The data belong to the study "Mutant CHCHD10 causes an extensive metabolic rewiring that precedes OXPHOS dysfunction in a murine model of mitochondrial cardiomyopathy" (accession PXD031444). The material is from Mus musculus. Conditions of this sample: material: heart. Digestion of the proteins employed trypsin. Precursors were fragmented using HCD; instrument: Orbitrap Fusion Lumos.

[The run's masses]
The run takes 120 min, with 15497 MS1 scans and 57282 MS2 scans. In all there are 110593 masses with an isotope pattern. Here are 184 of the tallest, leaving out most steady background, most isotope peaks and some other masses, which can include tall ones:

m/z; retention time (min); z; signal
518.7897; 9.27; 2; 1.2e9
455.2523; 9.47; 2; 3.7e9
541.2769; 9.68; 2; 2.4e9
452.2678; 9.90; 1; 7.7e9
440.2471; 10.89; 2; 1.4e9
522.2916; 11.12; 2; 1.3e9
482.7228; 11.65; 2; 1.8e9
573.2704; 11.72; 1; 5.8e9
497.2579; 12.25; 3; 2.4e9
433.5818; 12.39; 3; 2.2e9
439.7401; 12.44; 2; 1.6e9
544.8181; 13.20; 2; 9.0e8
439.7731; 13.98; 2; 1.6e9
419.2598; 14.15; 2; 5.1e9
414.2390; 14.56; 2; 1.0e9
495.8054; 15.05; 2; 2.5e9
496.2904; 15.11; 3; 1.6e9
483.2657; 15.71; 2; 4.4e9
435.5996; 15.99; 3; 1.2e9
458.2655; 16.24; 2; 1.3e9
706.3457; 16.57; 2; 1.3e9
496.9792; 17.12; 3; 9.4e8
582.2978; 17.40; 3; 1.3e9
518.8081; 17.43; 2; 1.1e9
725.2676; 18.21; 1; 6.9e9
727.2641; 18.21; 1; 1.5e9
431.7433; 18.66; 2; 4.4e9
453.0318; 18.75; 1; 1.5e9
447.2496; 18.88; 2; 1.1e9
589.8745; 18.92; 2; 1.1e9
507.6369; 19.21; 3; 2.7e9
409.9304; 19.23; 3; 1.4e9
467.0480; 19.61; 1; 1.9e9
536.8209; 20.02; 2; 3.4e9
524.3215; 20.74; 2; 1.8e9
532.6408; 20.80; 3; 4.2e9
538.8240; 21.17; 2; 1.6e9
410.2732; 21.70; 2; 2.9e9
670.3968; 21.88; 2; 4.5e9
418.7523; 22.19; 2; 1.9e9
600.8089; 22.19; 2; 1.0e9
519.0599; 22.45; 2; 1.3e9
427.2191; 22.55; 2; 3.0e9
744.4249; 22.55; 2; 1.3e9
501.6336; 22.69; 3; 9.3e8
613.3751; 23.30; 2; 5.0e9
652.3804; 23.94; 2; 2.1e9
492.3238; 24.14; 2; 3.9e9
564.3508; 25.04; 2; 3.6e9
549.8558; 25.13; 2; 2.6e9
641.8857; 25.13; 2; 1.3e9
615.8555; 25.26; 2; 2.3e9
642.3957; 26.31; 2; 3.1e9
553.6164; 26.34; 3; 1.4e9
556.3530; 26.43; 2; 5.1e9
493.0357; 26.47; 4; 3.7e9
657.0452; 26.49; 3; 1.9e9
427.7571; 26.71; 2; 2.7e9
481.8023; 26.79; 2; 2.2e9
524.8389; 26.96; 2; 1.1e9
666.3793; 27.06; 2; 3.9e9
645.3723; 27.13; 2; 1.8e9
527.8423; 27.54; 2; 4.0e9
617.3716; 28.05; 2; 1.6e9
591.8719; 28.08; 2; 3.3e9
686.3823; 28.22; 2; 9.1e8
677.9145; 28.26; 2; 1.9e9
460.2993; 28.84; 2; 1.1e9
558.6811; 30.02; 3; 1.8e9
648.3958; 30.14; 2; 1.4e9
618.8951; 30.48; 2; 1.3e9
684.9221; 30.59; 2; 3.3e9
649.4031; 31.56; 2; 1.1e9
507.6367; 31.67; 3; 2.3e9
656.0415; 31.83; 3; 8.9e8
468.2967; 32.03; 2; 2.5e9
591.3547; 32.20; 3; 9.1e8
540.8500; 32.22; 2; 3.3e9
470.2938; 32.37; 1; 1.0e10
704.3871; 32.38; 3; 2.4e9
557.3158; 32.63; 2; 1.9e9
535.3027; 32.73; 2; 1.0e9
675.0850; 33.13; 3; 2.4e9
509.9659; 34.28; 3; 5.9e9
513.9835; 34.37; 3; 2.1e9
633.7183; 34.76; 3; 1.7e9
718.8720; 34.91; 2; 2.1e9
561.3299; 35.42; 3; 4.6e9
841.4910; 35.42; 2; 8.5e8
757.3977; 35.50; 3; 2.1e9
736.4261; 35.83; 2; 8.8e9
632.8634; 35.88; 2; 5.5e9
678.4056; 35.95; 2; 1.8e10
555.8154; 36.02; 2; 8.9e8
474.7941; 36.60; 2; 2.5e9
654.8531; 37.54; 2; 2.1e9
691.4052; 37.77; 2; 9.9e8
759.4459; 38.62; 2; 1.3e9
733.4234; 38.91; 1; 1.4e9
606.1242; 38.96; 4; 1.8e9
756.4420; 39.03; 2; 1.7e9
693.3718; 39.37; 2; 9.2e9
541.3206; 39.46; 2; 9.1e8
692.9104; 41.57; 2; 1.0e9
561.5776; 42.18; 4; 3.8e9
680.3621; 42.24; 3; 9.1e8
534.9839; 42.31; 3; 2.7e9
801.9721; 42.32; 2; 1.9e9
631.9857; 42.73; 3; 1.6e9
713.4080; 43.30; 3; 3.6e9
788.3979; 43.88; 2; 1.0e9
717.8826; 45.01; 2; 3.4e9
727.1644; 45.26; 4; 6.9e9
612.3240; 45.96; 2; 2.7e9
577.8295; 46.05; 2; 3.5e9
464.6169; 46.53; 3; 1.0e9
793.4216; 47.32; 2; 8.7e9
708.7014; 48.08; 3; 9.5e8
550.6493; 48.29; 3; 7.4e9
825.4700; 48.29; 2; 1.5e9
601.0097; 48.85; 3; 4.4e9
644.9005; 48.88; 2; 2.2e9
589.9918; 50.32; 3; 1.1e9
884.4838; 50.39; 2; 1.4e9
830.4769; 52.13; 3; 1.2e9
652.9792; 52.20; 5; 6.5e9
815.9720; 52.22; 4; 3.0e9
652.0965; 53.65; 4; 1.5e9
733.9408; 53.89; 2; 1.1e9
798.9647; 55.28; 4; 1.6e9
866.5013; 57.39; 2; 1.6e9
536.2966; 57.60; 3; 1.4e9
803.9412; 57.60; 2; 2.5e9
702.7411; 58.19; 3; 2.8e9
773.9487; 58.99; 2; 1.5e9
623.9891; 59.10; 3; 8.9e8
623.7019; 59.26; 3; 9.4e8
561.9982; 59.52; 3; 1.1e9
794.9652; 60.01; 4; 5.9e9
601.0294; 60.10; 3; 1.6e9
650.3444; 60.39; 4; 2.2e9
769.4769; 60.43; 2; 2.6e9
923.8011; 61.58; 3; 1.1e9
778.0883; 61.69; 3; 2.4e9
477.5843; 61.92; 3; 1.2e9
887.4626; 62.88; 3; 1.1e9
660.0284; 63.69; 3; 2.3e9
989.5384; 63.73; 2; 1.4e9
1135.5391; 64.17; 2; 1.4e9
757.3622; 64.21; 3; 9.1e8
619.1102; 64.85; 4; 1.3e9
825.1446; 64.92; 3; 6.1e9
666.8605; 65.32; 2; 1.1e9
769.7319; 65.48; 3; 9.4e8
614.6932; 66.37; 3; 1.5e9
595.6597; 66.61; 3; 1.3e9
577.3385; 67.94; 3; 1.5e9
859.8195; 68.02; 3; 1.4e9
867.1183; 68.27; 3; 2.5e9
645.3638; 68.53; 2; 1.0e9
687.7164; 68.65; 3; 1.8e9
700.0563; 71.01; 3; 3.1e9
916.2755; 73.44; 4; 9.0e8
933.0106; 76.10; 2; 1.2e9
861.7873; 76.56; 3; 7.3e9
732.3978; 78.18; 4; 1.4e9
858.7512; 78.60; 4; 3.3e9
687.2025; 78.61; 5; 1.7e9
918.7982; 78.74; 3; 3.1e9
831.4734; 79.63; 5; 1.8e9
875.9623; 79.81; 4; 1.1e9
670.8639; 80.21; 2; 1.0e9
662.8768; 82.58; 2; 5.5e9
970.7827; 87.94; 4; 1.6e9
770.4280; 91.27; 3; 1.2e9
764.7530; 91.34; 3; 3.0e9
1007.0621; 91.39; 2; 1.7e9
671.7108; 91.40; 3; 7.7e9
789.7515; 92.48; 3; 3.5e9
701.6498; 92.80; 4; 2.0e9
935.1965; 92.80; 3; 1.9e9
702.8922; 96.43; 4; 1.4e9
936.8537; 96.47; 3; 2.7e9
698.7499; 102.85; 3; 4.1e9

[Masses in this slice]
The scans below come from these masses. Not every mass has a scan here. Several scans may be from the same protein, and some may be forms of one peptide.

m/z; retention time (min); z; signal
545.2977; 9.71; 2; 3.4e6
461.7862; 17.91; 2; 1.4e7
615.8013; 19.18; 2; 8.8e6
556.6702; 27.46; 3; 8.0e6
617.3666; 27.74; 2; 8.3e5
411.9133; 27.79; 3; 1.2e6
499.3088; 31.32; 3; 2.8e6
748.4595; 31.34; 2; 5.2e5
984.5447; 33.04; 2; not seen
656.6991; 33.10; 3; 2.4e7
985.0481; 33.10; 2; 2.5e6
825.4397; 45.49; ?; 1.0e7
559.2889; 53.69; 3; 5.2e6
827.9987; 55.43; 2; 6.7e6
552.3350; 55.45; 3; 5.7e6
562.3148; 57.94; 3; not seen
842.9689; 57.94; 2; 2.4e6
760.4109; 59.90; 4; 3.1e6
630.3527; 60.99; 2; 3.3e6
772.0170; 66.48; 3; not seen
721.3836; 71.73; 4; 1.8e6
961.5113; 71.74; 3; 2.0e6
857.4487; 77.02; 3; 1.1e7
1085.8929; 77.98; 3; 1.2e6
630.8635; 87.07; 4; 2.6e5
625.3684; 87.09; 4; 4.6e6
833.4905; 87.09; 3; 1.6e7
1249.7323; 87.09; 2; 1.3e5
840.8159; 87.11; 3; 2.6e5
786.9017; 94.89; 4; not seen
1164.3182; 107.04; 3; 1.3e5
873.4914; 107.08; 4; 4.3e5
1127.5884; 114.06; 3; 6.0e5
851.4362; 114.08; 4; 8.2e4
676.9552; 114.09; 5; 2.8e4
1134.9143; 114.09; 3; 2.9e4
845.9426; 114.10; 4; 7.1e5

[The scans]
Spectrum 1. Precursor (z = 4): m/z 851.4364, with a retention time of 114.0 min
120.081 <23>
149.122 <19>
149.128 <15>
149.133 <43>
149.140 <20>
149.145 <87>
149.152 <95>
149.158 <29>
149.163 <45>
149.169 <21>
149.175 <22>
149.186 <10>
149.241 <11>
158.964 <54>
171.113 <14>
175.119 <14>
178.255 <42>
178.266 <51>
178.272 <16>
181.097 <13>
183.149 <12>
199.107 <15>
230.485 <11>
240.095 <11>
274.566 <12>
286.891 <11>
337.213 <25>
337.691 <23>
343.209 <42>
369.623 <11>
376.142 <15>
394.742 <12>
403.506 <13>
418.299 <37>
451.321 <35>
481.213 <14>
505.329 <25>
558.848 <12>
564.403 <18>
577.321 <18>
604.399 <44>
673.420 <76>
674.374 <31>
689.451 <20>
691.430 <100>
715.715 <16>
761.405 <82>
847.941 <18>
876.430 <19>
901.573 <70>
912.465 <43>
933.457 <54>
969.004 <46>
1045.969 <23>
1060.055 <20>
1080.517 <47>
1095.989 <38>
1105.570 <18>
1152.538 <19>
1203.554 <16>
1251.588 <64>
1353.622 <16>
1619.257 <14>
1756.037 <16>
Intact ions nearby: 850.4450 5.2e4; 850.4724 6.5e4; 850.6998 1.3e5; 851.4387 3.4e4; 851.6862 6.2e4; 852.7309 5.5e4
Ranking:
#1 [TMTpro]-LSVSPLPTLTEDDELLC[Carbamidomethyl]LFGDSPPHPAR plus a sodium ion in place of a proton (+21.982 Da), site not determined [90%]
Source protein: Plexin-B2 (Plxnb2, B2RXS4)
Assignments:
- Imm-F, 120.081
- PT-CO internal, 171.113
- y1, 175.119
- PT-H2O internal, 181.097
- PT internal, 199.107
- y6++, 337.691
- y3, 343.209
- b1, 418.299
- b2, 505.329
- y5, 577.321
- b3, 604.399
- b4-H2O, 673.420
- y6, 674.374
- b4, 691.430
- y7, 761.405
- y8, 876.430
- b6, 901.573
- y9, 933.457
- y10, 1080.517
- y19++, 1095.989
- y20++, 1152.538
- y22++, 1251.588
- y12, 1353.622

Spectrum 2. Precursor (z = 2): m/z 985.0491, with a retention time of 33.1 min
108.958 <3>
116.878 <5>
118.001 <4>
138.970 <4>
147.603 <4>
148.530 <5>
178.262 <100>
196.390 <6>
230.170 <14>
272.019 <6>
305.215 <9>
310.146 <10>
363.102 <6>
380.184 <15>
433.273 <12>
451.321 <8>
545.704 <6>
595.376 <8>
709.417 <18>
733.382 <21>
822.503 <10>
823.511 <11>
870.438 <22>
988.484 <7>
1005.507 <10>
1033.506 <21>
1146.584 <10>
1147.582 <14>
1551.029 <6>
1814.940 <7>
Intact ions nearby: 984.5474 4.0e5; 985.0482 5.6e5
Ranking:
#1 [TMTpro]-QQGDHYILNGSK[TMTpro] selected as M+1 [99%]
Source protein: Isobutyryl-CoA dehydrogenase, mitochondrial (Acad8, Q9D7B6)
Assignments:
- whole tag, 305.215
- b1, 433.273
- y1, 451.321
- y3, 595.376
- y4, 709.417
- b4, 733.382
- y5, 822.503
- y5 M+1, 823.511
- b5, 870.438
- a6, 1005.507
- b6, 1033.506
- b7, 1146.584
- b7 M+1, 1147.582

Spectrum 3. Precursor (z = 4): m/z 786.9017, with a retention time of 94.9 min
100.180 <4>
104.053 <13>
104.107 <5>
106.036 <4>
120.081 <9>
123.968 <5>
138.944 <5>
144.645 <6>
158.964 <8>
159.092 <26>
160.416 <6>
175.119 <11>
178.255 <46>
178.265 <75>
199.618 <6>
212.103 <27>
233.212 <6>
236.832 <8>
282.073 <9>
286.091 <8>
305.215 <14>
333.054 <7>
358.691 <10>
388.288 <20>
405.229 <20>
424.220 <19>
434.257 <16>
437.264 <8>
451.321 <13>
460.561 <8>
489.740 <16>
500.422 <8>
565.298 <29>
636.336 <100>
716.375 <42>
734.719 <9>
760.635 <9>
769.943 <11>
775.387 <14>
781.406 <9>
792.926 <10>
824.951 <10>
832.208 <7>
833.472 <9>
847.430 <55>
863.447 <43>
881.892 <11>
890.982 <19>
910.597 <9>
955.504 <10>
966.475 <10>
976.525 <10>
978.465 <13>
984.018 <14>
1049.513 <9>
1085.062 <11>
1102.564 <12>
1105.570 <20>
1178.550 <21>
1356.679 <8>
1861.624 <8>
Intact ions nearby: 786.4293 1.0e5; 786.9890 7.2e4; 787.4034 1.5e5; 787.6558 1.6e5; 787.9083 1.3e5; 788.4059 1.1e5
Ranking:
#1 [TMTpro]-EMAPNMAEWDQK[TMTpro]ELFPVDVMR [99%]
Source protein: Isobutyryl-CoA dehydrogenase, mitochondrial (Acad8, Q9D7B6)
Assignments:
- Imm-M, 104.053
- Imm-F, 120.081
- Imm-W, 159.092
- y1, 175.119
- PN internal, 212.103
- whole tag, 305.215
- y6++, 358.691
- y3, 405.229
- b1, 434.257
- b2, 565.298
- b3, 636.336
- y6, 716.375
- y11-NH3++, 824.951
- y11++, 833.472
- b5, 847.430
- y7, 863.447
- y12++, 890.982
- y8, 976.525
- b6, 978.465
- y13++, 984.018
- b7, 1049.513
- y9, 1105.570
- b8, 1178.550

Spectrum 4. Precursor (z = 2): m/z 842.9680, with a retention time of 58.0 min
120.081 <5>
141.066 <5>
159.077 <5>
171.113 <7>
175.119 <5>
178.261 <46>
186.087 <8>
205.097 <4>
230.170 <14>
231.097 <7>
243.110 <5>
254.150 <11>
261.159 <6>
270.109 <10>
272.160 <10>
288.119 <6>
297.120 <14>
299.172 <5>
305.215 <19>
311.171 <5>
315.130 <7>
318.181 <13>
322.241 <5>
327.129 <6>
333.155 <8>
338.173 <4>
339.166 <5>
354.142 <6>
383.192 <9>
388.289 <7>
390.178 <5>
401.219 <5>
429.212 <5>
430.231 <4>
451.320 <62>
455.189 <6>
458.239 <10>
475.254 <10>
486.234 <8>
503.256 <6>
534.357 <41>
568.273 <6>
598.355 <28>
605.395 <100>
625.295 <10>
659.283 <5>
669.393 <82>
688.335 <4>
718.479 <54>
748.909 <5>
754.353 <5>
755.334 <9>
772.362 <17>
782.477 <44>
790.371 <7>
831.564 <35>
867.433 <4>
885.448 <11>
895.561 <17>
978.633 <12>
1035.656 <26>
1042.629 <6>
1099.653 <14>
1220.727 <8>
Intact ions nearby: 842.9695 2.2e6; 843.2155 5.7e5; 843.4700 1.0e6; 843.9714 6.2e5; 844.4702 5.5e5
Ranking:
#1 IGTEGQGFLIAM[Oxidation]K[TMTpro] [99%]
Source protein: Isobutyryl-CoA dehydrogenase, mitochondrial (Acad8, Q9D7B6)
Assignments:
- Imm-F, 120.081
- b2, 171.113
- GQG internal, 243.110
- b3-H2O, 254.150
- GTE-H2O internal, 270.109
- b3, 272.160
- GTE internal, 288.119
- EGQ-H2O internal, 297.120
- whole tag, 305.215
- EGQ internal, 315.130
- GFL internal, 318.181
- QGF internal, 333.155
- b4-H2O, 383.192
- GQGF internal, 390.178
- y1, 451.320
- y2-CH4SO, 534.357
- b6-H2O, 568.273
- y2, 598.355
- y3-CH4SO, 605.395
- b7-H2O, 625.295
- y3, 669.393
- y4-CH4SO, 718.479
- y11-H2O++, 748.909
- b8-H2O, 772.362
- y4, 782.477
- b8, 790.371
- y5-CH4SO, 831.564
- b9-H2O, 885.448
- y5, 895.561
- y6-CH4SO, 978.633
- y7-CH4SO, 1035.656
- y6, 1042.629
- y7, 1099.653
- y9-CH4SO, 1220.727

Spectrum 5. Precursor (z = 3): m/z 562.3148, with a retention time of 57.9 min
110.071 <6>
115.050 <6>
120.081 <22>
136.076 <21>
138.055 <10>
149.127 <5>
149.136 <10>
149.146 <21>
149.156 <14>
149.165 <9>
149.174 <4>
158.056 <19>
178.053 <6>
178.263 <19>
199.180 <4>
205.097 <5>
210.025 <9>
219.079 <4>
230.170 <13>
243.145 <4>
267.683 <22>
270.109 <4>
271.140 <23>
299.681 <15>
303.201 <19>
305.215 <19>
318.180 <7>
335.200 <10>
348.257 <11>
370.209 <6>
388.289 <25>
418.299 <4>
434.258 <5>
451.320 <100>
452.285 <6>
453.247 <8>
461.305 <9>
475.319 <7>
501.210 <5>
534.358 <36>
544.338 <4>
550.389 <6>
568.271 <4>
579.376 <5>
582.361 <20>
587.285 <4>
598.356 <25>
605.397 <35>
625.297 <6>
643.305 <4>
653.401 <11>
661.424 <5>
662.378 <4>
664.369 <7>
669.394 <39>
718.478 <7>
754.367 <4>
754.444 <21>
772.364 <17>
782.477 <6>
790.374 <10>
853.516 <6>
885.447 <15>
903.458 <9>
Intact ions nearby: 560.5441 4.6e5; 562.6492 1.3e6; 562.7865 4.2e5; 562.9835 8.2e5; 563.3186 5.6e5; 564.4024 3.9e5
The same neutral mass as scan 4, at another charge and at about the same time. Recurring here: scan 4's b8, y1, y2, y3 and y4.
Ranking:
#1 IGTEGQGFLIAM[Oxidation]K[TMTpro] [99%]
Source protein: Isobutyryl-CoA dehydrogenase, mitochondrial (Acad8, Q9D7B6)
Assignments:
- Imm-F, 120.081
- y2-CH4SO++, 267.683
- y2++, 299.681
- y3-CH4SO++, 303.201
- whole tag, 305.215
- GFL internal, 318.180
- y3++, 335.200
- y1, 451.320
- y2-CH4SO, 534.358
- b6-H2O, 568.271
- y2, 598.356
- y3-CH4SO, 605.397
- b7-H2O, 625.297
- b7, 643.305
- y3, 669.394
- y4-CH4SO, 718.478
- b8-H2O, 772.364
- y4, 782.477
- b8, 790.374
- b9-H2O, 885.447
- b9, 903.458

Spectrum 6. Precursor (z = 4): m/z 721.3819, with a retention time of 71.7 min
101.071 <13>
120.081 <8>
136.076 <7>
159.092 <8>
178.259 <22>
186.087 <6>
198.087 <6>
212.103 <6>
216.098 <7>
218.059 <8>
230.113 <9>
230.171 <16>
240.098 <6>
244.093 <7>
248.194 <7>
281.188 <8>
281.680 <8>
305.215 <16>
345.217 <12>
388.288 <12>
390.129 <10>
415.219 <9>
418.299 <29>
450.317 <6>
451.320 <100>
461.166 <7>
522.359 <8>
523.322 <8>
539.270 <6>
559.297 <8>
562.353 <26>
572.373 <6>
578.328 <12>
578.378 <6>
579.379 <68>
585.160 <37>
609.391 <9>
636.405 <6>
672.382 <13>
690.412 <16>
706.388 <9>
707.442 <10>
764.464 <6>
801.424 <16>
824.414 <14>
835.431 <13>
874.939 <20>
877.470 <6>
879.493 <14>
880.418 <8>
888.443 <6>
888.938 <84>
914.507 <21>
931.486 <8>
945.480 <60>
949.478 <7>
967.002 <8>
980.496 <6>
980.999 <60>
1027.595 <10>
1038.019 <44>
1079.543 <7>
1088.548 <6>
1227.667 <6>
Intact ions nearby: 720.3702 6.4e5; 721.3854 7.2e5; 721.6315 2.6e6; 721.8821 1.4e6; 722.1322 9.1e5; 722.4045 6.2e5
Ranking:
#1 [TMTpro]-LC[Carbamidomethyl]QENQWLRDELANTQQK[TMTpro] [99%]
Source protein: Kinesin light chain 1 (Klc1, O88447)
Assignments:
- Imm-Q, 101.071
- Imm-W, 159.092
- AN internal, 186.087
- NT-H2O internal, 198.087
- TQ-H2O internal, 212.103
- NT internal, 216.098
- TQ internal, 230.113
- EN internal, 244.093
- y2-NH3++, 281.680
- whole tag, 305.215
- b1, 418.299
- y1, 451.320
- y2-NH3, 562.353
- b2, 578.328
- y2, 579.379
- y3-NH3, 690.412
- b3, 706.388
- y3, 707.442
- b10++, 824.414
- b4, 835.431
- b11-NH3++, 880.418
- b11++, 888.938
- b12++, 945.480
- b5, 949.478
- b13++, 980.999
- b14++, 1038.019
- b15-H2O++, 1079.543
- b15++, 1088.548

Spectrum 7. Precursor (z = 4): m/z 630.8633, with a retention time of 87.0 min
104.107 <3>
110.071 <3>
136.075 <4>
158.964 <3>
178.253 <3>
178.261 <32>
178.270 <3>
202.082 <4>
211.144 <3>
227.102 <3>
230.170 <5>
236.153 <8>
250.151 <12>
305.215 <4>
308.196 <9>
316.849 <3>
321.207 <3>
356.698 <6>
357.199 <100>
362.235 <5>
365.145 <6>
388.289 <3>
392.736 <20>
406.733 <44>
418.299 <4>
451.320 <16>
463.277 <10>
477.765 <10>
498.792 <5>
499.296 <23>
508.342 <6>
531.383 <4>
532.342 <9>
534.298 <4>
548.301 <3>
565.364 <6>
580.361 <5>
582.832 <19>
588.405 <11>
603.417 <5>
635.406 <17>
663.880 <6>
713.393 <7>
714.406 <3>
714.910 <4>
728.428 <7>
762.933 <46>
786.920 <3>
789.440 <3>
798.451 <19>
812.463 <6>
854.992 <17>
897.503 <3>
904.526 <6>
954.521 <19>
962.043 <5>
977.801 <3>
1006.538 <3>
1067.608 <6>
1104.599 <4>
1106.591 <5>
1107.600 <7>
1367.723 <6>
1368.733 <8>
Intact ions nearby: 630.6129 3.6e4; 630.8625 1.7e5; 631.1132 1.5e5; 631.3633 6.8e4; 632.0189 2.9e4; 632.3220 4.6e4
Ranking:
#1 [TMTpro]-GHVDVLAPTVQELAALEK[TMTpro] and a sodium ion in place of a proton (+21.982 Da), position not fixed by the fragments [90%]
Source protein: ATP-dependent RNA helicase DDX1 (Ddx1, Q91VR5)
Assignments:
- Imm-H, 110.071
- b2++, 250.151
- whole tag, 305.215
- b4++, 357.199
- b1, 362.235
- b5++, 406.733
- y1, 451.320
- b6++, 463.277
- b7++, 498.792
- b2, 499.296
- y2, 580.361
- y9++, 663.880
- b4, 713.393
- y10++, 714.406
- y10++ M+1, 714.910
- y11++, 762.933
- b12++, 786.920
- y12-H2O++, 789.440
- y12++, 798.451
- b5, 812.463
- y13++, 854.992
- y14++, 904.526
- y15++, 962.043

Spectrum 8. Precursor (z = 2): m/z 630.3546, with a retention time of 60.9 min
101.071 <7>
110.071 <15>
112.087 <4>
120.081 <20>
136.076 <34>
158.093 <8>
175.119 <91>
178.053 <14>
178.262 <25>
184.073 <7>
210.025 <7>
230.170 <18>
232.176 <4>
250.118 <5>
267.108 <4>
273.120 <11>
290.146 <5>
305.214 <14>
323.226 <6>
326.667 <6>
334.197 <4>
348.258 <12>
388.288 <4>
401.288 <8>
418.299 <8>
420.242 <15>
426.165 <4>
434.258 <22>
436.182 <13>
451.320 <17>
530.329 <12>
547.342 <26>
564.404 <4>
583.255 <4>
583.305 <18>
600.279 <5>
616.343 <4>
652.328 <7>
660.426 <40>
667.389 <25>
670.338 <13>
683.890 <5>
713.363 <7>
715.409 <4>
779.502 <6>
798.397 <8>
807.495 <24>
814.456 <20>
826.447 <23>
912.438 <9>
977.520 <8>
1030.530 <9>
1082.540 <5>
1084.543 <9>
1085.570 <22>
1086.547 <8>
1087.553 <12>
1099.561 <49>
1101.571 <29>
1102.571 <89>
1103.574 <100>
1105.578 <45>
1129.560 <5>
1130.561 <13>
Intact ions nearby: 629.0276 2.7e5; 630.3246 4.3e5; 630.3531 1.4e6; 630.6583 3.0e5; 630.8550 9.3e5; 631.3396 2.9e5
Ranking:
#1 [TMTpro]-EILFYDR [99%]
Source protein: RNA cytosine C(5)-methyltransferase NSUN2 (Nsun2, Q1HFZ0)
Assignments:
- Imm-R-NH3, 112.087
- Imm-F, 120.081
- Imm-Y, 136.076
- y1-NH3, 158.093
- y1, 175.119
- y2-NH3, 273.120
- y2, 290.146
- whole tag, 305.214
- FYD internal, 426.165
- b1, 434.258
- y3-NH3, 436.182
- b2, 547.342
- y4-NH3, 583.255
- y4, 600.279
- b3, 660.426
- y5, 713.363
- a4, 779.502
- b4, 807.495
- y6, 826.447

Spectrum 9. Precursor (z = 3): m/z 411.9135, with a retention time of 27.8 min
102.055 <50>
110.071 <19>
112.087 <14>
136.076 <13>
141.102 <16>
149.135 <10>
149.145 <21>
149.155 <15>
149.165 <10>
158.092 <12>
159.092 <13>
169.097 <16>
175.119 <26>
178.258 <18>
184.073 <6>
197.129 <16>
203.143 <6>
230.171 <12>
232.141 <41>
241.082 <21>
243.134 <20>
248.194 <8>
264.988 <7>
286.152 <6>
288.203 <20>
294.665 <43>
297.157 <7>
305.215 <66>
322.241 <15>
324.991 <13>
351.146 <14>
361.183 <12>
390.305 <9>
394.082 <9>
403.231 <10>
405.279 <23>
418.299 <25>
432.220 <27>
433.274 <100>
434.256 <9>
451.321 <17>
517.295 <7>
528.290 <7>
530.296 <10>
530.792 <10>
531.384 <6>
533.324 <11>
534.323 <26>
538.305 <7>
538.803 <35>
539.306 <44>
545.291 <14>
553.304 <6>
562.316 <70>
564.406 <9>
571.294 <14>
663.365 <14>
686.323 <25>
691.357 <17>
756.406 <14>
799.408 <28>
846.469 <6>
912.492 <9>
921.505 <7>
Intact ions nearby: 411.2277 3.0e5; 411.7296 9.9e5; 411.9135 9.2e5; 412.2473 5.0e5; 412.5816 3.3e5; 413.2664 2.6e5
Ranking:
#1 [TMTpro]-LLDRAEGR [99%]
Source protein: Plexin-B2 (Plxnb2, B2RXS4)
Assignments:
- Imm-E, 102.055
- Imm-R-NH3, 112.087
- y1-NH3, 158.092
- y1, 175.119
- y2, 232.141
- y5-NH3++, 286.152
- y5++, 294.665
- whole tag, 305.215
- y3, 361.183
- a1, 390.305
- b1, 418.299
- y4, 432.220
- b2, 531.384
- y5-NH3, 571.294
- y6-NH3, 686.323
- y7-NH3, 799.408

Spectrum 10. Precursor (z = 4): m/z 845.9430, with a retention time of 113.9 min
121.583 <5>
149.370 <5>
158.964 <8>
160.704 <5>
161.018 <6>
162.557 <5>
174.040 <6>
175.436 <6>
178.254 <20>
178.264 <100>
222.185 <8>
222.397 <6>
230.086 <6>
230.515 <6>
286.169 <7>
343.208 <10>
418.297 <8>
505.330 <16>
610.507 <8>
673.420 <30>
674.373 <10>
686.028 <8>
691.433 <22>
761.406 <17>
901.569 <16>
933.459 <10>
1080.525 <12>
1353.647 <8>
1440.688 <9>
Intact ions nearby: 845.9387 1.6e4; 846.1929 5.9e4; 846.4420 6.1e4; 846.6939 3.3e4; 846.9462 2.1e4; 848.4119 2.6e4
Compared with scan 1, the neutral mass is about 21.97 Da lighter. The peaks in common include that scan's b4, b6, y3, y6, y7, y9, y10 and y12.
Ranking:
#1 [TMTpro]-LSVSPLPTLTEDDELLC[Carbamidomethyl]LFGDSPPHPAR [90%]
Source protein: Plexin-B2 (Plxnb2, B2RXS4)
Assignments:
- y3, 343.208
- b1, 418.297
- b2, 505.330
- b4-H2O, 673.420
- y6, 674.373
- b4, 691.433
- y7, 761.406
- b6, 901.569
- y9, 933.459
- y10, 1080.525
- y12, 1353.647

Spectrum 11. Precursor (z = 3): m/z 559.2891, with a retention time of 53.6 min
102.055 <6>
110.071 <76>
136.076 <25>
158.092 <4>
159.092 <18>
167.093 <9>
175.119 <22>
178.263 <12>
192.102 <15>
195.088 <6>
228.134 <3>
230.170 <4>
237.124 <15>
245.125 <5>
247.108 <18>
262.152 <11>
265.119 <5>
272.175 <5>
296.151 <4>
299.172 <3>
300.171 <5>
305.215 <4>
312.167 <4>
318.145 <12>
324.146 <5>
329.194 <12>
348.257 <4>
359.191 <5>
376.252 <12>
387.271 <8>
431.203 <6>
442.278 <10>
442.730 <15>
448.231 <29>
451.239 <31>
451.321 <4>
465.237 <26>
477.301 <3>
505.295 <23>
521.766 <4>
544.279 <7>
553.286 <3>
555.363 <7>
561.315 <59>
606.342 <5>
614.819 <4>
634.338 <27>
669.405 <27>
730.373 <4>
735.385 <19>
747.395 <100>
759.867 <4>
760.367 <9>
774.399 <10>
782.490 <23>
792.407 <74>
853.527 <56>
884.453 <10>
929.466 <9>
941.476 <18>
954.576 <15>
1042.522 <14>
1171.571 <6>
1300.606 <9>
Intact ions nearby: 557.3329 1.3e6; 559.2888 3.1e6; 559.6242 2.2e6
Ranking:
#1 [TMTpro]-AEETGHWLWSR [99%]
Source protein: Plexin-B2 (Plxnb2, B2RXS4)
Assignments:
- Imm-E, 102.055
- Imm-H, 110.071
- y1-NH3, 158.092
- Imm-W, 159.092
- GH-CO internal, 167.093
- y1, 175.119
- GH internal, 195.088
- y2-NH3, 245.125
- y2, 262.152
- WL-CO internal, 272.175
- HW-CO internal, 296.151
- WL internal, 300.171
- whole tag, 305.215
- HW internal, 324.146
- a1, 348.257
- b1, 376.252
- y3-NH3, 431.203
- y6++, 442.730
- y3, 448.231
- b6++, 465.237
- a2, 477.301
- b2, 505.295
- y8++, 521.766
- prec-H2O+++, 553.286
- y4, 561.315
- a3, 606.342
- b8++, 614.819
- b3, 634.338
- y5-NH3, 730.373
- b4, 735.385
- y5, 747.395
- b5-H2O, 774.399
- b5, 792.407
- y6, 884.453
- b6, 929.466
- y7, 941.476
- y8, 1042.522
- y9, 1171.571
- y10, 1300.606

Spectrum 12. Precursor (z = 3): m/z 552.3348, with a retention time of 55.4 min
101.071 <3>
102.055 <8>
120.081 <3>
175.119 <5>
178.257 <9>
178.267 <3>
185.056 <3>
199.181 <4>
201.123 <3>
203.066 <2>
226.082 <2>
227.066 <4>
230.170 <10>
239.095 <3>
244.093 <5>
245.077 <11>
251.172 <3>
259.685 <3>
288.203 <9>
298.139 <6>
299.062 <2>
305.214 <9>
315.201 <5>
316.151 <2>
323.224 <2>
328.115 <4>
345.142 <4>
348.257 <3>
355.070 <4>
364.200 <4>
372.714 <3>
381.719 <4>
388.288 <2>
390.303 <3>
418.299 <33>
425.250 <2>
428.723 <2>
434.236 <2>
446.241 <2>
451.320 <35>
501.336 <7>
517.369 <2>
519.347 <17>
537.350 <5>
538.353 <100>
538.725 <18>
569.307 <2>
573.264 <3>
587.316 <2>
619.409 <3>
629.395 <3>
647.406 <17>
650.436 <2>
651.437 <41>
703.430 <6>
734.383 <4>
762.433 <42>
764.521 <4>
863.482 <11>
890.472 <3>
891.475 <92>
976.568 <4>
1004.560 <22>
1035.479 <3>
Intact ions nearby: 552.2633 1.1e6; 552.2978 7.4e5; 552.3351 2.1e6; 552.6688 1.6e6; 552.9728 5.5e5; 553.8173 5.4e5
Ranking:
#1 [TMTpro]-LTQDEIISK[TMTpro] [99%]
Source protein: a variant or close relative of Kinesin light chain 1 (Klc1, O88447)
Assignments:
- Imm-Q, 101.071
- Imm-E, 102.055
- IS internal, 201.123
- DE-H2O internal, 227.066
- QD internal, 244.093
- DE internal, 245.077
- whole tag, 305.214
- TQD internal, 345.142
- a1, 390.303
- b1, 418.299
- y1, 451.320
- b2-H2O, 501.336
- b2, 519.347
- y2, 538.353
- a3, 619.409
- b3-H2O, 629.395
- b3, 647.406
- y3, 651.437
- b4, 762.433
- y4, 764.521
- a5, 863.482
- b5, 891.475
- a6, 976.568
- b6, 1004.560

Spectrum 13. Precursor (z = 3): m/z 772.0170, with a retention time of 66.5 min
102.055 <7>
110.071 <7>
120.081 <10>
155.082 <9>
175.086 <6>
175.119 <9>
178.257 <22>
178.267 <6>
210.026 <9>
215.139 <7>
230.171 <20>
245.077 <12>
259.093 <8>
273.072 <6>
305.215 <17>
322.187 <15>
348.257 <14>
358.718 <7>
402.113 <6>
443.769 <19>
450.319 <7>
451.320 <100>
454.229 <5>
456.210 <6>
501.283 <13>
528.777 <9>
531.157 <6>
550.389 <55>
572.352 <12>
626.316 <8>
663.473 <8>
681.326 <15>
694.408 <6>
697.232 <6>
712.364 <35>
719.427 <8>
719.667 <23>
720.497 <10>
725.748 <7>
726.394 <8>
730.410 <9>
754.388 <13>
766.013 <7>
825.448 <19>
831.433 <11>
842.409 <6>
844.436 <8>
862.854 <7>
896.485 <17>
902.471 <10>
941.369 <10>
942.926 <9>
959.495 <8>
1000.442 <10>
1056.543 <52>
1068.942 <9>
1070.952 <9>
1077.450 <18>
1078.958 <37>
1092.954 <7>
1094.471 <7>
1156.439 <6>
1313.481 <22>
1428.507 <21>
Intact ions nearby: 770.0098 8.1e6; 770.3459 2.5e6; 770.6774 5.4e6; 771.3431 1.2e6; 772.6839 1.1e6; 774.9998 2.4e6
Ranking: unassigned

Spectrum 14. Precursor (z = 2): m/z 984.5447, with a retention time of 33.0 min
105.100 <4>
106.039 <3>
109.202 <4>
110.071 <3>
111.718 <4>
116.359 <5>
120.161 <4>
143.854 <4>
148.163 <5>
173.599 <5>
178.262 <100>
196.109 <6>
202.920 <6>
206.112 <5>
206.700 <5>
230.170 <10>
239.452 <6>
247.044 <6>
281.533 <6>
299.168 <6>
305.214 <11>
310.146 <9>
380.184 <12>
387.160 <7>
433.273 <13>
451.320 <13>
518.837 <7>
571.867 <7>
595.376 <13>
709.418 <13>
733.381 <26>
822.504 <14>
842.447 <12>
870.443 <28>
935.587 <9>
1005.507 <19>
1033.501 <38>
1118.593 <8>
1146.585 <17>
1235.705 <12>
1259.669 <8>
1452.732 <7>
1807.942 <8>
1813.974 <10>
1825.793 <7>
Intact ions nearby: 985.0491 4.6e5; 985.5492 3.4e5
Ranking:
#1 [TMTpro]-QQGDHYILNGSK[TMTpro] [99%]
Source protein: Isobutyryl-CoA dehydrogenase, mitochondrial (Acad8, Q9D7B6)
Assignments:
- Imm-H, 110.071
- whole tag, 305.214
- b1, 433.273
- y1, 451.320
- y3, 595.376
- y4, 709.418
- b4, 733.381
- y5, 822.504
- a5, 842.447
- b5, 870.443
- y6, 935.587
- a6, 1005.507
- b6, 1033.501
- a7, 1118.593
- b7, 1146.585
- y8, 1235.705
- b8, 1259.669

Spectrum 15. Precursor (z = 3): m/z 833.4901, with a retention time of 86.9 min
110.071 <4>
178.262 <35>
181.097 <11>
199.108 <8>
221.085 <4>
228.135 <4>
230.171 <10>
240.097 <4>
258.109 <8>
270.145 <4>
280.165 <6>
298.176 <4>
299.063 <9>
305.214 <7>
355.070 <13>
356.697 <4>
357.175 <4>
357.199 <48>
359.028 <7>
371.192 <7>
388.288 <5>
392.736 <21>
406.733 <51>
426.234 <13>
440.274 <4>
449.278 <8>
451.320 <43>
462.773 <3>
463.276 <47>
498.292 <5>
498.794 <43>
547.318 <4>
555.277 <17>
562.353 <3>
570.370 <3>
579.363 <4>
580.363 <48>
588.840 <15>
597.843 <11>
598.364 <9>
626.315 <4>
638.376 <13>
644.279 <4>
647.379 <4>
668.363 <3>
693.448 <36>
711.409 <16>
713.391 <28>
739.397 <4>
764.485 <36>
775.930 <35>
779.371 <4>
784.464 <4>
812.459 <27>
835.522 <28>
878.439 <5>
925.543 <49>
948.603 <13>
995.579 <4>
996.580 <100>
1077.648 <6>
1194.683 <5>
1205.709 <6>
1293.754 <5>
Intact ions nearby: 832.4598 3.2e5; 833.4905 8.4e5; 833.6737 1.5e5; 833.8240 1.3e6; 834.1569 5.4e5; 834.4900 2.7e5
Compared with scan 7, this peptide measures about 21.98 Da lighter. The peaks in common include that scan's b4, b4++, b5, b5++, b6++, b7++, y1 and y2. Moved by the same mass, divided by the ion's charge: that scan's b12++ to 775.930.
Ranking:
#1 [TMTpro]-GHVDVLAPTVQELAALEK[TMTpro] [99%]
Source protein: ATP-dependent RNA helicase DDX1 (Ddx1, Q91VR5)
Assignments:
- Imm-H, 110.071
- PT-H2O internal, 181.097
- PT internal, 199.108
- VQ internal, 228.135
- QE-H2O internal, 240.097
- QE internal, 258.109
- APT internal, 270.145
- PTV-H2O internal, 280.165
- PTV internal, 298.176
- whole tag, 305.214
- VQE internal, 357.175
- b4++, 357.199
- QEL internal, 371.192
- b5++, 406.733
- PTVQ internal, 426.234
- y1, 451.320
- b6++, 463.276
- b7++, 498.794
- b8++, 547.318
- PTVQE internal, 555.277
- y2-H2O, 562.353
- a3, 570.370
- y2, 580.363
- b9-H2O++, 588.840
- b9++, 597.843
- b3, 598.364
- b10-H2O++, 638.376
- b10++, 647.379
- PTVQEL internal, 668.363
- y3, 693.448
- b11++, 711.409
- b4, 713.391
- y4, 764.485
- b12++, 775.930
- a5, 784.464
- b5, 812.459
- y5, 835.522
- b6, 925.543
- y6, 948.603
- b7, 996.580
- y7, 1077.648
- b9, 1194.683
- y8, 1205.709
- b10, 1293.754

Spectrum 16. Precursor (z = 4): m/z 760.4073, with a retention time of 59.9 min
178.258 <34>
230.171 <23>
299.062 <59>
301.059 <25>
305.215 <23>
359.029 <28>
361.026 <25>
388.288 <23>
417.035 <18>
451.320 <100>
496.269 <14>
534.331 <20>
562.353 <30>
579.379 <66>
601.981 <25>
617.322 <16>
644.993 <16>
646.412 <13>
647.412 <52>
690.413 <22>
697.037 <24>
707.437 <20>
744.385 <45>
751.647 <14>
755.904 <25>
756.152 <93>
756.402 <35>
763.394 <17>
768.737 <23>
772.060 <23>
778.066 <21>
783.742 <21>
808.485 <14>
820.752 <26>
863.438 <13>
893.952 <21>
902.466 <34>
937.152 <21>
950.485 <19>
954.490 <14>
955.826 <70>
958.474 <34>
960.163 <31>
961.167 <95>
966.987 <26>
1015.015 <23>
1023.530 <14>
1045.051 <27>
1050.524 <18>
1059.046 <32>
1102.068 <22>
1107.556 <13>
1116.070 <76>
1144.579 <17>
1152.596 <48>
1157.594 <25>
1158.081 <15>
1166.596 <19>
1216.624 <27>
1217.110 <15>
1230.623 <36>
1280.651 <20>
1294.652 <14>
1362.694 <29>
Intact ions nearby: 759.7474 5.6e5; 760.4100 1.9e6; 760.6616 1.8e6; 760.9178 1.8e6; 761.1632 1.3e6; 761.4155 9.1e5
Compared with scan 6, the neutral mass is about 156.10 Da heavier. The peaks in common include that scan's y1, y2 and y3. Moved by the same mass, divided by the ion's charge: scan 6's b10++ to 902.466 (b11++ here), b11++ to 966.987 (b12++ here), b12++ to 1023.530 (b13++ here), b13++ to 1059.046 (b14++ here), b14++ to 1116.070 (b15++ here).
Ranking:
#1 [TMTpro]-RLC[Carbamidomethyl]QENQWLRDELANTQQK[TMTpro] [99%]
Source protein: Kinesin light chain 1 (Klc1, O88447)
Assignments:
- whole tag, 305.215
- y1, 451.320
- b5++, 496.269
- y2-NH3, 562.353
- y2, 579.379
- b11+++, 601.981
- b7++, 617.322
- b12+++, 644.993
- y3-NH3, 690.413
- y3, 707.437
- b15+++, 744.385
- prec-H2O++++, 755.904
- prec-NH3++++, 756.152
- prec-NH3++++ M+1, 756.402
- b16+++, 778.066
- y4, 808.485
- b17+++, 820.752
- b18+++, 863.438
- b11-NH3++, 893.952
- b11++, 902.466
- b12-NH3++, 958.474
- b12++, 966.987
- b13-NH3++, 1015.015
- b13++, 1023.530
- b14++, 1059.046
- b15-NH3++, 1107.556
- b15++, 1116.070
- y16-NH3++, 1144.579
- b16-H2O++, 1157.594
- b16-NH3++, 1158.081
- b16++, 1166.596
- b17++, 1230.623
- y18-H2O++, 1280.651
- b18++, 1294.652

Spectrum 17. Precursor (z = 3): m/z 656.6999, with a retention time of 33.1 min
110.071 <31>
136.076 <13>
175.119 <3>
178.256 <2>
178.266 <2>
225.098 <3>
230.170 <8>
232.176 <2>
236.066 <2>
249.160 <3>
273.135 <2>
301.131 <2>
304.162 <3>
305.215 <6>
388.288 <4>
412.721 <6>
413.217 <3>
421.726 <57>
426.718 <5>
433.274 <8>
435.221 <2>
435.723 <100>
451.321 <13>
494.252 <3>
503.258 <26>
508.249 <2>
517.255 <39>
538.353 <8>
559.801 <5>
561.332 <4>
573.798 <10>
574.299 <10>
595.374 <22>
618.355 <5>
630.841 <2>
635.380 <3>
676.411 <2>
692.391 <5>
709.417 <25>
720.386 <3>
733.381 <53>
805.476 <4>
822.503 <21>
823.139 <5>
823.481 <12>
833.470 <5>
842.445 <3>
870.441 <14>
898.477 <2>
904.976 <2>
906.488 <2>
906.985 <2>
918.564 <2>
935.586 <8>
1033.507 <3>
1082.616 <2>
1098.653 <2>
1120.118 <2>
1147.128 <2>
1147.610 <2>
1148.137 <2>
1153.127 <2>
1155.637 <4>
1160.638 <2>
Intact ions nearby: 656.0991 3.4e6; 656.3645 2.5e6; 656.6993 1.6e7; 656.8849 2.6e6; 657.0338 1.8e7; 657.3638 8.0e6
The same neutral mass as scan 14, at another charge and at about the same time. Recurring here: that scan's b4, b5, b6, y1, y3, y4, y5 and y6.
Ranking:
#1 [TMTpro]-QQGDHYILNGSK[TMTpro] [99%]
Source protein: Isobutyryl-CoA dehydrogenase, mitochondrial (Acad8, Q9D7B6)
Assignments:
- Imm-H, 110.071
- Imm-Y, 136.076
- HY-CO internal, 273.135
- HY internal, 301.131
- whole tag, 305.215
- b5-H2O++, 426.718
- b1, 433.274
- b5++, 435.723
- y1, 451.321
- b6-H2O++, 508.249
- b6++, 517.255
- y2, 538.353
- b2, 561.332
- b7++, 573.798
- b7++ M+1, 574.299
- y3, 595.374
- b3, 618.355
- y4-NH3, 692.391
- y4, 709.417
- b4, 733.381
- y5-NH3, 805.476
- y5, 822.503
- a5, 842.445
- b5, 870.441
- y6-NH3, 918.564
- y6, 935.586
- b6, 1033.507
- y7, 1098.653

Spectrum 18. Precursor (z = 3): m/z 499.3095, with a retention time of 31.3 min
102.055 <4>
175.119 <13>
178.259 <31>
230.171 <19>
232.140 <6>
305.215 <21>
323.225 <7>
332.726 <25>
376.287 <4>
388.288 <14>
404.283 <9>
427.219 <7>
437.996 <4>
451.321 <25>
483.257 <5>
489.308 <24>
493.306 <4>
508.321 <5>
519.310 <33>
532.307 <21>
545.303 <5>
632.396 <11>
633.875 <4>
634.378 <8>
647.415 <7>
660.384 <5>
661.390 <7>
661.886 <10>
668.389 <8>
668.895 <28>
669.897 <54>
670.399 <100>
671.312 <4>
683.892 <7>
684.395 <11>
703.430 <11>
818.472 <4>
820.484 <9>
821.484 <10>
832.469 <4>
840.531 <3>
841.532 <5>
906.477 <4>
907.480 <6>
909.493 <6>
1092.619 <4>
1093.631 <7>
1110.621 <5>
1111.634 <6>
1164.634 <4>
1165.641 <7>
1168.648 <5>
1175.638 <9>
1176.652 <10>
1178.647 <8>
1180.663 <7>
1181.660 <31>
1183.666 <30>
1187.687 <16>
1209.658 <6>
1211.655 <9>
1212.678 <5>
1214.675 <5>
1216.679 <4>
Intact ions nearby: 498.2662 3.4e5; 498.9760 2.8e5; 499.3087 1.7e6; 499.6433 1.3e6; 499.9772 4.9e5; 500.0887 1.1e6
Ranking:
#1 [TMTpro]-VDIAEGRK[TMTpro] [99%]
Source protein: Eukaryotic translation initiation factor 4H (Eif4h, Q9WUK2)
Assignments:
- Imm-E, 102.055
- whole tag, 305.215
- y3++, 332.726
- a1, 376.287
- b1, 404.283
- y1, 451.321
- y6++, 489.308
- prec-H2O+++, 493.306
- b2, 519.310
- b3, 632.396
- y3-NH3, 647.415
- b4, 703.430
- b5, 832.469

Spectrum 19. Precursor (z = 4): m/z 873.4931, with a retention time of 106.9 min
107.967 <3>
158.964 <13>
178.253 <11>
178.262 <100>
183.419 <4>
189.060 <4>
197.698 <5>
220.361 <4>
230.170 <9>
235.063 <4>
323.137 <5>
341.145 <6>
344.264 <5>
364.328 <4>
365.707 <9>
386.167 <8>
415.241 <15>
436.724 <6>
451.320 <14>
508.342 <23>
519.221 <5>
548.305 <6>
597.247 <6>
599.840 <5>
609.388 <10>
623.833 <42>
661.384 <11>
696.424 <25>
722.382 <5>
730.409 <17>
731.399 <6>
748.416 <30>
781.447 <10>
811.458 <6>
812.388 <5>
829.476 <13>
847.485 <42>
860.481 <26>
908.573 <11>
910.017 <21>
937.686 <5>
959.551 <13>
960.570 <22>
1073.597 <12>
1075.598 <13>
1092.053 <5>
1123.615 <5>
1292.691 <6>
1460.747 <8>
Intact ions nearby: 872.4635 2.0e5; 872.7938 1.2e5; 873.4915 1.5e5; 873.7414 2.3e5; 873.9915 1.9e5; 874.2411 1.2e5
Ranking:
#1 [TMTpro]-DQLSVLDNGVDIVVGTPGRLDDLVSTGK[TMTpro] [90%]
Source protein: ATP-dependent RNA helicase DDX1 (Ddx1, Q91VR5)
Assignments:
- DNGV internal, 386.167
- y1, 451.320
- y2, 508.342
- b2, 548.305
- y3, 609.388
- b3, 661.384
- y4, 696.424
- b4-H2O, 730.409
- b4, 748.416
- y12++, 781.447
- b5-H2O, 829.476
- b5, 847.485
- y14++, 860.481
- y6, 908.573
- y15++, 910.017
- y16++, 959.551
- b6, 960.570
- y18++, 1073.597
- b7, 1075.598
- b11, 1460.747

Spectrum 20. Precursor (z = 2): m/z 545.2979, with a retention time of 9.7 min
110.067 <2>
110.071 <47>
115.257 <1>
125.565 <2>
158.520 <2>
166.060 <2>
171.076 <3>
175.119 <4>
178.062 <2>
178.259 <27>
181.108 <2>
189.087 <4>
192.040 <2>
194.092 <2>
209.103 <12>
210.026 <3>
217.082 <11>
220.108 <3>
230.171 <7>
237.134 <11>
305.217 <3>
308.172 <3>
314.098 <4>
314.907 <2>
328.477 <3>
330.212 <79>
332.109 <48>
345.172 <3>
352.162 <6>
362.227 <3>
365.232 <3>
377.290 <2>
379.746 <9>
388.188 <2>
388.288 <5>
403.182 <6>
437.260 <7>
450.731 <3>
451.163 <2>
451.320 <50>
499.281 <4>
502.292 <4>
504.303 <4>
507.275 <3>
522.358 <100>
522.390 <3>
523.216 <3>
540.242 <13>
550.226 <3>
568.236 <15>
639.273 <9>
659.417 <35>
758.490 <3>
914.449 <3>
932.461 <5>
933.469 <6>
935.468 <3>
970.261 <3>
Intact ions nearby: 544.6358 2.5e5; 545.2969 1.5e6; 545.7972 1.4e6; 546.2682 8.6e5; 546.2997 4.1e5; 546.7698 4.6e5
Ranking:
#1 TDDVHAK[TMTpro] [95%]
Source protein: ATP-dependent RNA helicase DDX1 (Ddx1, Q91VR5)
Assignments:
- Imm-H, 110.071
- HA-CO internal, 181.108
- a2, 189.087
- HA internal, 209.103
- b2, 217.082
- VH internal, 237.134
- whole tag, 305.217
- VHA internal, 308.172
- b3-H2O, 314.098
- b3, 332.109
- DVH internal, 352.162
- y4++, 379.746
- y5++, 437.260
- y1, 451.320
- y2, 522.358
- a5, 540.242
- b5-H2O, 550.226
- b5, 568.236
- b6, 639.273
- y3, 659.417
- y4, 758.490

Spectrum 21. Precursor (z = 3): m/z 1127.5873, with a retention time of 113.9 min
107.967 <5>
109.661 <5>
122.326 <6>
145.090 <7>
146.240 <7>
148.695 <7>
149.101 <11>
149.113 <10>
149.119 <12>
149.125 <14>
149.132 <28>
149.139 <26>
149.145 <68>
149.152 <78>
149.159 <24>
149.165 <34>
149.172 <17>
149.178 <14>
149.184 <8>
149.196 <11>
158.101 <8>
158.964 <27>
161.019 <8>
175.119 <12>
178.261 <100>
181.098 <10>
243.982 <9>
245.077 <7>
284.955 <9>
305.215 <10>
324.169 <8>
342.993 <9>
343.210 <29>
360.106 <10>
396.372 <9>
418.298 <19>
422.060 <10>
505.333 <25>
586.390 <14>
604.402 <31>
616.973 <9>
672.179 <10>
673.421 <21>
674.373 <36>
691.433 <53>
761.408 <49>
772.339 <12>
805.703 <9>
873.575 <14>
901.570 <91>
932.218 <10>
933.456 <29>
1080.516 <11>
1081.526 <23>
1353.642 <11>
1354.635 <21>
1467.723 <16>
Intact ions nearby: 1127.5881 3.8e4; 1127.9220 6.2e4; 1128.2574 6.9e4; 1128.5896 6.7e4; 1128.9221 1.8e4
Same neutral mass as scan 10, at another charge and at about the same time. Recurring here: that scan's b4, b6, y3, y6, y7, y9, y10 and y12.
Ranking:
#1 [TMTpro]-LSVSPLPTLTEDDELLC[Carbamidomethyl]LFGDSPPHPAR [90%]
Source protein: Plexin-B2 (Plxnb2, B2RXS4)
Assignments:
- y1, 175.119
- whole tag, 305.215
- y3, 343.210
- EDD internal, 360.106
- b1, 418.298
- b2, 505.333
- b3-H2O, 586.390
- b3, 604.402
- b4-H2O, 673.421
- y6, 674.373
- b4, 691.433
- y7, 761.408
- a6, 873.575
- b6, 901.570
- y9, 933.456
- y10, 1080.516
- y12, 1353.642

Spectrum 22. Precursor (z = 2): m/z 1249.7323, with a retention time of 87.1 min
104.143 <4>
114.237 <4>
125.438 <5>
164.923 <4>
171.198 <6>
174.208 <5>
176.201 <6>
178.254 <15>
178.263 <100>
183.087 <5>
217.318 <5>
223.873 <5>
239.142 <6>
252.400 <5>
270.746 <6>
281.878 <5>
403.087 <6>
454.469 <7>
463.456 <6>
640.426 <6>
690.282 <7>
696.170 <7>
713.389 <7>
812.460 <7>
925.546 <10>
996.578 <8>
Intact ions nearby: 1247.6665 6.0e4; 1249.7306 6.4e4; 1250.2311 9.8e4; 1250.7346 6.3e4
The same neutral mass as scan 15, in a different charge state and at about the same time. The peaks in common include scan 15's b4, b5, b6 and b7.
Ranking:
#1 [TMTpro]-GHVDVLAPTVQELAALEK[TMTpro] [60%]
Source protein: ATP-dependent RNA helicase DDX1 (Ddx1, Q91VR5), if the peptide is right
Assignments:
- b4, 713.389
- b5, 812.460
- b6, 925.546
- b7, 996.578

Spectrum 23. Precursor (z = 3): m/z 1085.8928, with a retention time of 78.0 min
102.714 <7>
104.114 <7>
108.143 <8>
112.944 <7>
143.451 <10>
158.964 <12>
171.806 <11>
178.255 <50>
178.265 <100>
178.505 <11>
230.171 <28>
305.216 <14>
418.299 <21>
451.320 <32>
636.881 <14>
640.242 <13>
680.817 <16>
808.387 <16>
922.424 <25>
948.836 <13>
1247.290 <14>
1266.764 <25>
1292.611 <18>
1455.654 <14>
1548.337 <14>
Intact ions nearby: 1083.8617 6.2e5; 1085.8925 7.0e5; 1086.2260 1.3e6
Ranking:
#1 [TMTpro]-IDC[Carbamidomethyl]DNLEQYFMQQGGGPDK[TMTpro]K[TMTpro] [90%]
Source protein: ATP-dependent RNA helicase DDX1 (Ddx1, Q91VR5)
Assignments:
- whole tag, 305.216
- b1, 418.299
- y1, 451.320
- b4, 808.387
- b5, 922.424
- y7, 1266.764
- b8, 1292.611

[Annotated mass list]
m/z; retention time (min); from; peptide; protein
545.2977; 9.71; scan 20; TDDVHAK[TMTpro]; Ddx1
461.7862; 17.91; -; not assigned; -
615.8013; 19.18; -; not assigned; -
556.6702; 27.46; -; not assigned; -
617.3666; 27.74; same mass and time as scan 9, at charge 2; [TMTpro]-LLDRAEGR; Plxnb2
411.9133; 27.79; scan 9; [TMTpro]-LLDRAEGR; Plxnb2
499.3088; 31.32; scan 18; [TMTpro]-VDIAEGRK[TMTpro]; Eif4h
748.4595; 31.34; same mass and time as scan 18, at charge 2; [TMTpro]-VDIAEGRK[TMTpro]; Eif4h
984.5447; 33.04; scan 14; [TMTpro]-QQGDHYILNGSK[TMTpro]; Acad8
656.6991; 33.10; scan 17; [TMTpro]-QQGDHYILNGSK[TMTpro]; Acad8
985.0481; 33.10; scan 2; [TMTpro]-QQGDHYILNGSK[TMTpro] selected as M+1; Acad8
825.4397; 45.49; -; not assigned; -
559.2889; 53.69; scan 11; [TMTpro]-AEETGHWLWSR; Plxnb2
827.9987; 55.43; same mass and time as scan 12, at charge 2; [TMTpro]-LTQDEIISK[TMTpro]; a variant or close relative of Klc1
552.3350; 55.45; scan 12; [TMTpro]-LTQDEIISK[TMTpro]; a variant or close relative of Klc1
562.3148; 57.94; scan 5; IGTEGQGFLIAM[Oxidation]K[TMTpro]; Acad8
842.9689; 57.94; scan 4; IGTEGQGFLIAM[Oxidation]K[TMTpro]; Acad8
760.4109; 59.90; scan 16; [TMTpro]-RLC[Carbamidomethyl]QENQWLRDELANTQQK[TMTpro]; Klc1
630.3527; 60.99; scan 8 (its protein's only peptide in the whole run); [TMTpro]-EILFYDR; Nsun2 (rests on one peptide)
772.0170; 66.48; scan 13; not assigned; -
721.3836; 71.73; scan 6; [TMTpro]-LC[Carbamidomethyl]QENQWLRDELANTQQK[TMTpro]; Klc1
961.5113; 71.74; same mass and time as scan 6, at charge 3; [TMTpro]-LC[Carbamidomethyl]QENQWLRDELANTQQK[TMTpro]; Klc1
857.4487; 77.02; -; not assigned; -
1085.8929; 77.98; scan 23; [TMTpro]-IDC[Carbamidomethyl]DNLEQYFMQQGGGPDK[TMTpro]K[TMTpro]; Ddx1
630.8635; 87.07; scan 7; [TMTpro]-GHVDVLAPTVQELAALEK[TMTpro], carrying a sodium ion in place of a proton (+21.982 Da) at an undetermined site; Ddx1
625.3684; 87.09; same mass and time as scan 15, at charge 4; [TMTpro]-GHVDVLAPTVQELAALEK[TMTpro]; Ddx1
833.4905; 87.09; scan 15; [TMTpro]-GHVDVLAPTVQELAALEK[TMTpro]; Ddx1
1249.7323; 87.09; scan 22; [TMTpro]-GHVDVLAPTVQELAALEK[TMTpro] (uncertain); Ddx1, if the peptide is right
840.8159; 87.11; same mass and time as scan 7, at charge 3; [TMTpro]-GHVDVLAPTVQELAALEK[TMTpro] with a sodium ion in place of a proton (+21.982 Da); the site is not settled; Ddx1
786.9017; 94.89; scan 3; [TMTpro]-EMAPNMAEWDQK[TMTpro]ELFPVDVMR; Acad8
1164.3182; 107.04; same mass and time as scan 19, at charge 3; [TMTpro]-DQLSVLDNGVDIVVGTPGRLDDLVSTGK[TMTpro]; Ddx1
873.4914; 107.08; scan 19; [TMTpro]-DQLSVLDNGVDIVVGTPGRLDDLVSTGK[TMTpro]; Ddx1
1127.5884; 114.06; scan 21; [TMTpro]-LSVSPLPTLTEDDELLC[Carbamidomethyl]LFGDSPPHPAR; Plxnb2
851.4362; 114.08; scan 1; [TMTpro]-LSVSPLPTLTEDDELLC[Carbamidomethyl]LFGDSPPHPAR + a sodium ion in place of a proton (+21.982 Da) (site open); Plxnb2
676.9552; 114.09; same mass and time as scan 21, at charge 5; [TMTpro]-LSVSPLPTLTEDDELLC[Carbamidomethyl]LFGDSPPHPAR; Plxnb2
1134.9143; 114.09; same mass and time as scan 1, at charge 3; [TMTpro]-LSVSPLPTLTEDDELLC[Carbamidomethyl]LFGDSPPHPAR + a sodium ion in place of a proton (+21.982 Da) (site open); Plxnb2
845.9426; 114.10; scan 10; [TMTpro]-LSVSPLPTLTEDDELLC[Carbamidomethyl]LFGDSPPHPAR; Plxnb2

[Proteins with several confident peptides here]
- Scans 1, 9, 10, 11 and 21: 3 peptides of Plexin-B2 (Plxnb2, B2RXS4). These scans cover residues 187-194, 506-516 and 541-568 of its 1842 residues.
- Scans 2, 3, 4, 5, 14 and 17: 3 peptides of Isobutyryl-CoA dehydrogenase, mitochondrial (Acad8, Q9D7B6). These scans cover residues 57-77, 176-187 and 257-269 of its 413 residues.
- Scans 6, 12 and 16: 3 peptides of Kinesin light chain 1 (Klc1, O88447) or of its close relatives.
- Scans 7, 15, 19, 20 and 23: 4 peptides of ATP-dependent RNA helicase DDX1 (Ddx1, Q91VR5). These scans cover residues 331-358, 466-472, 517-536 and 703-720 of its 740 residues. Scan 22 may belong here too.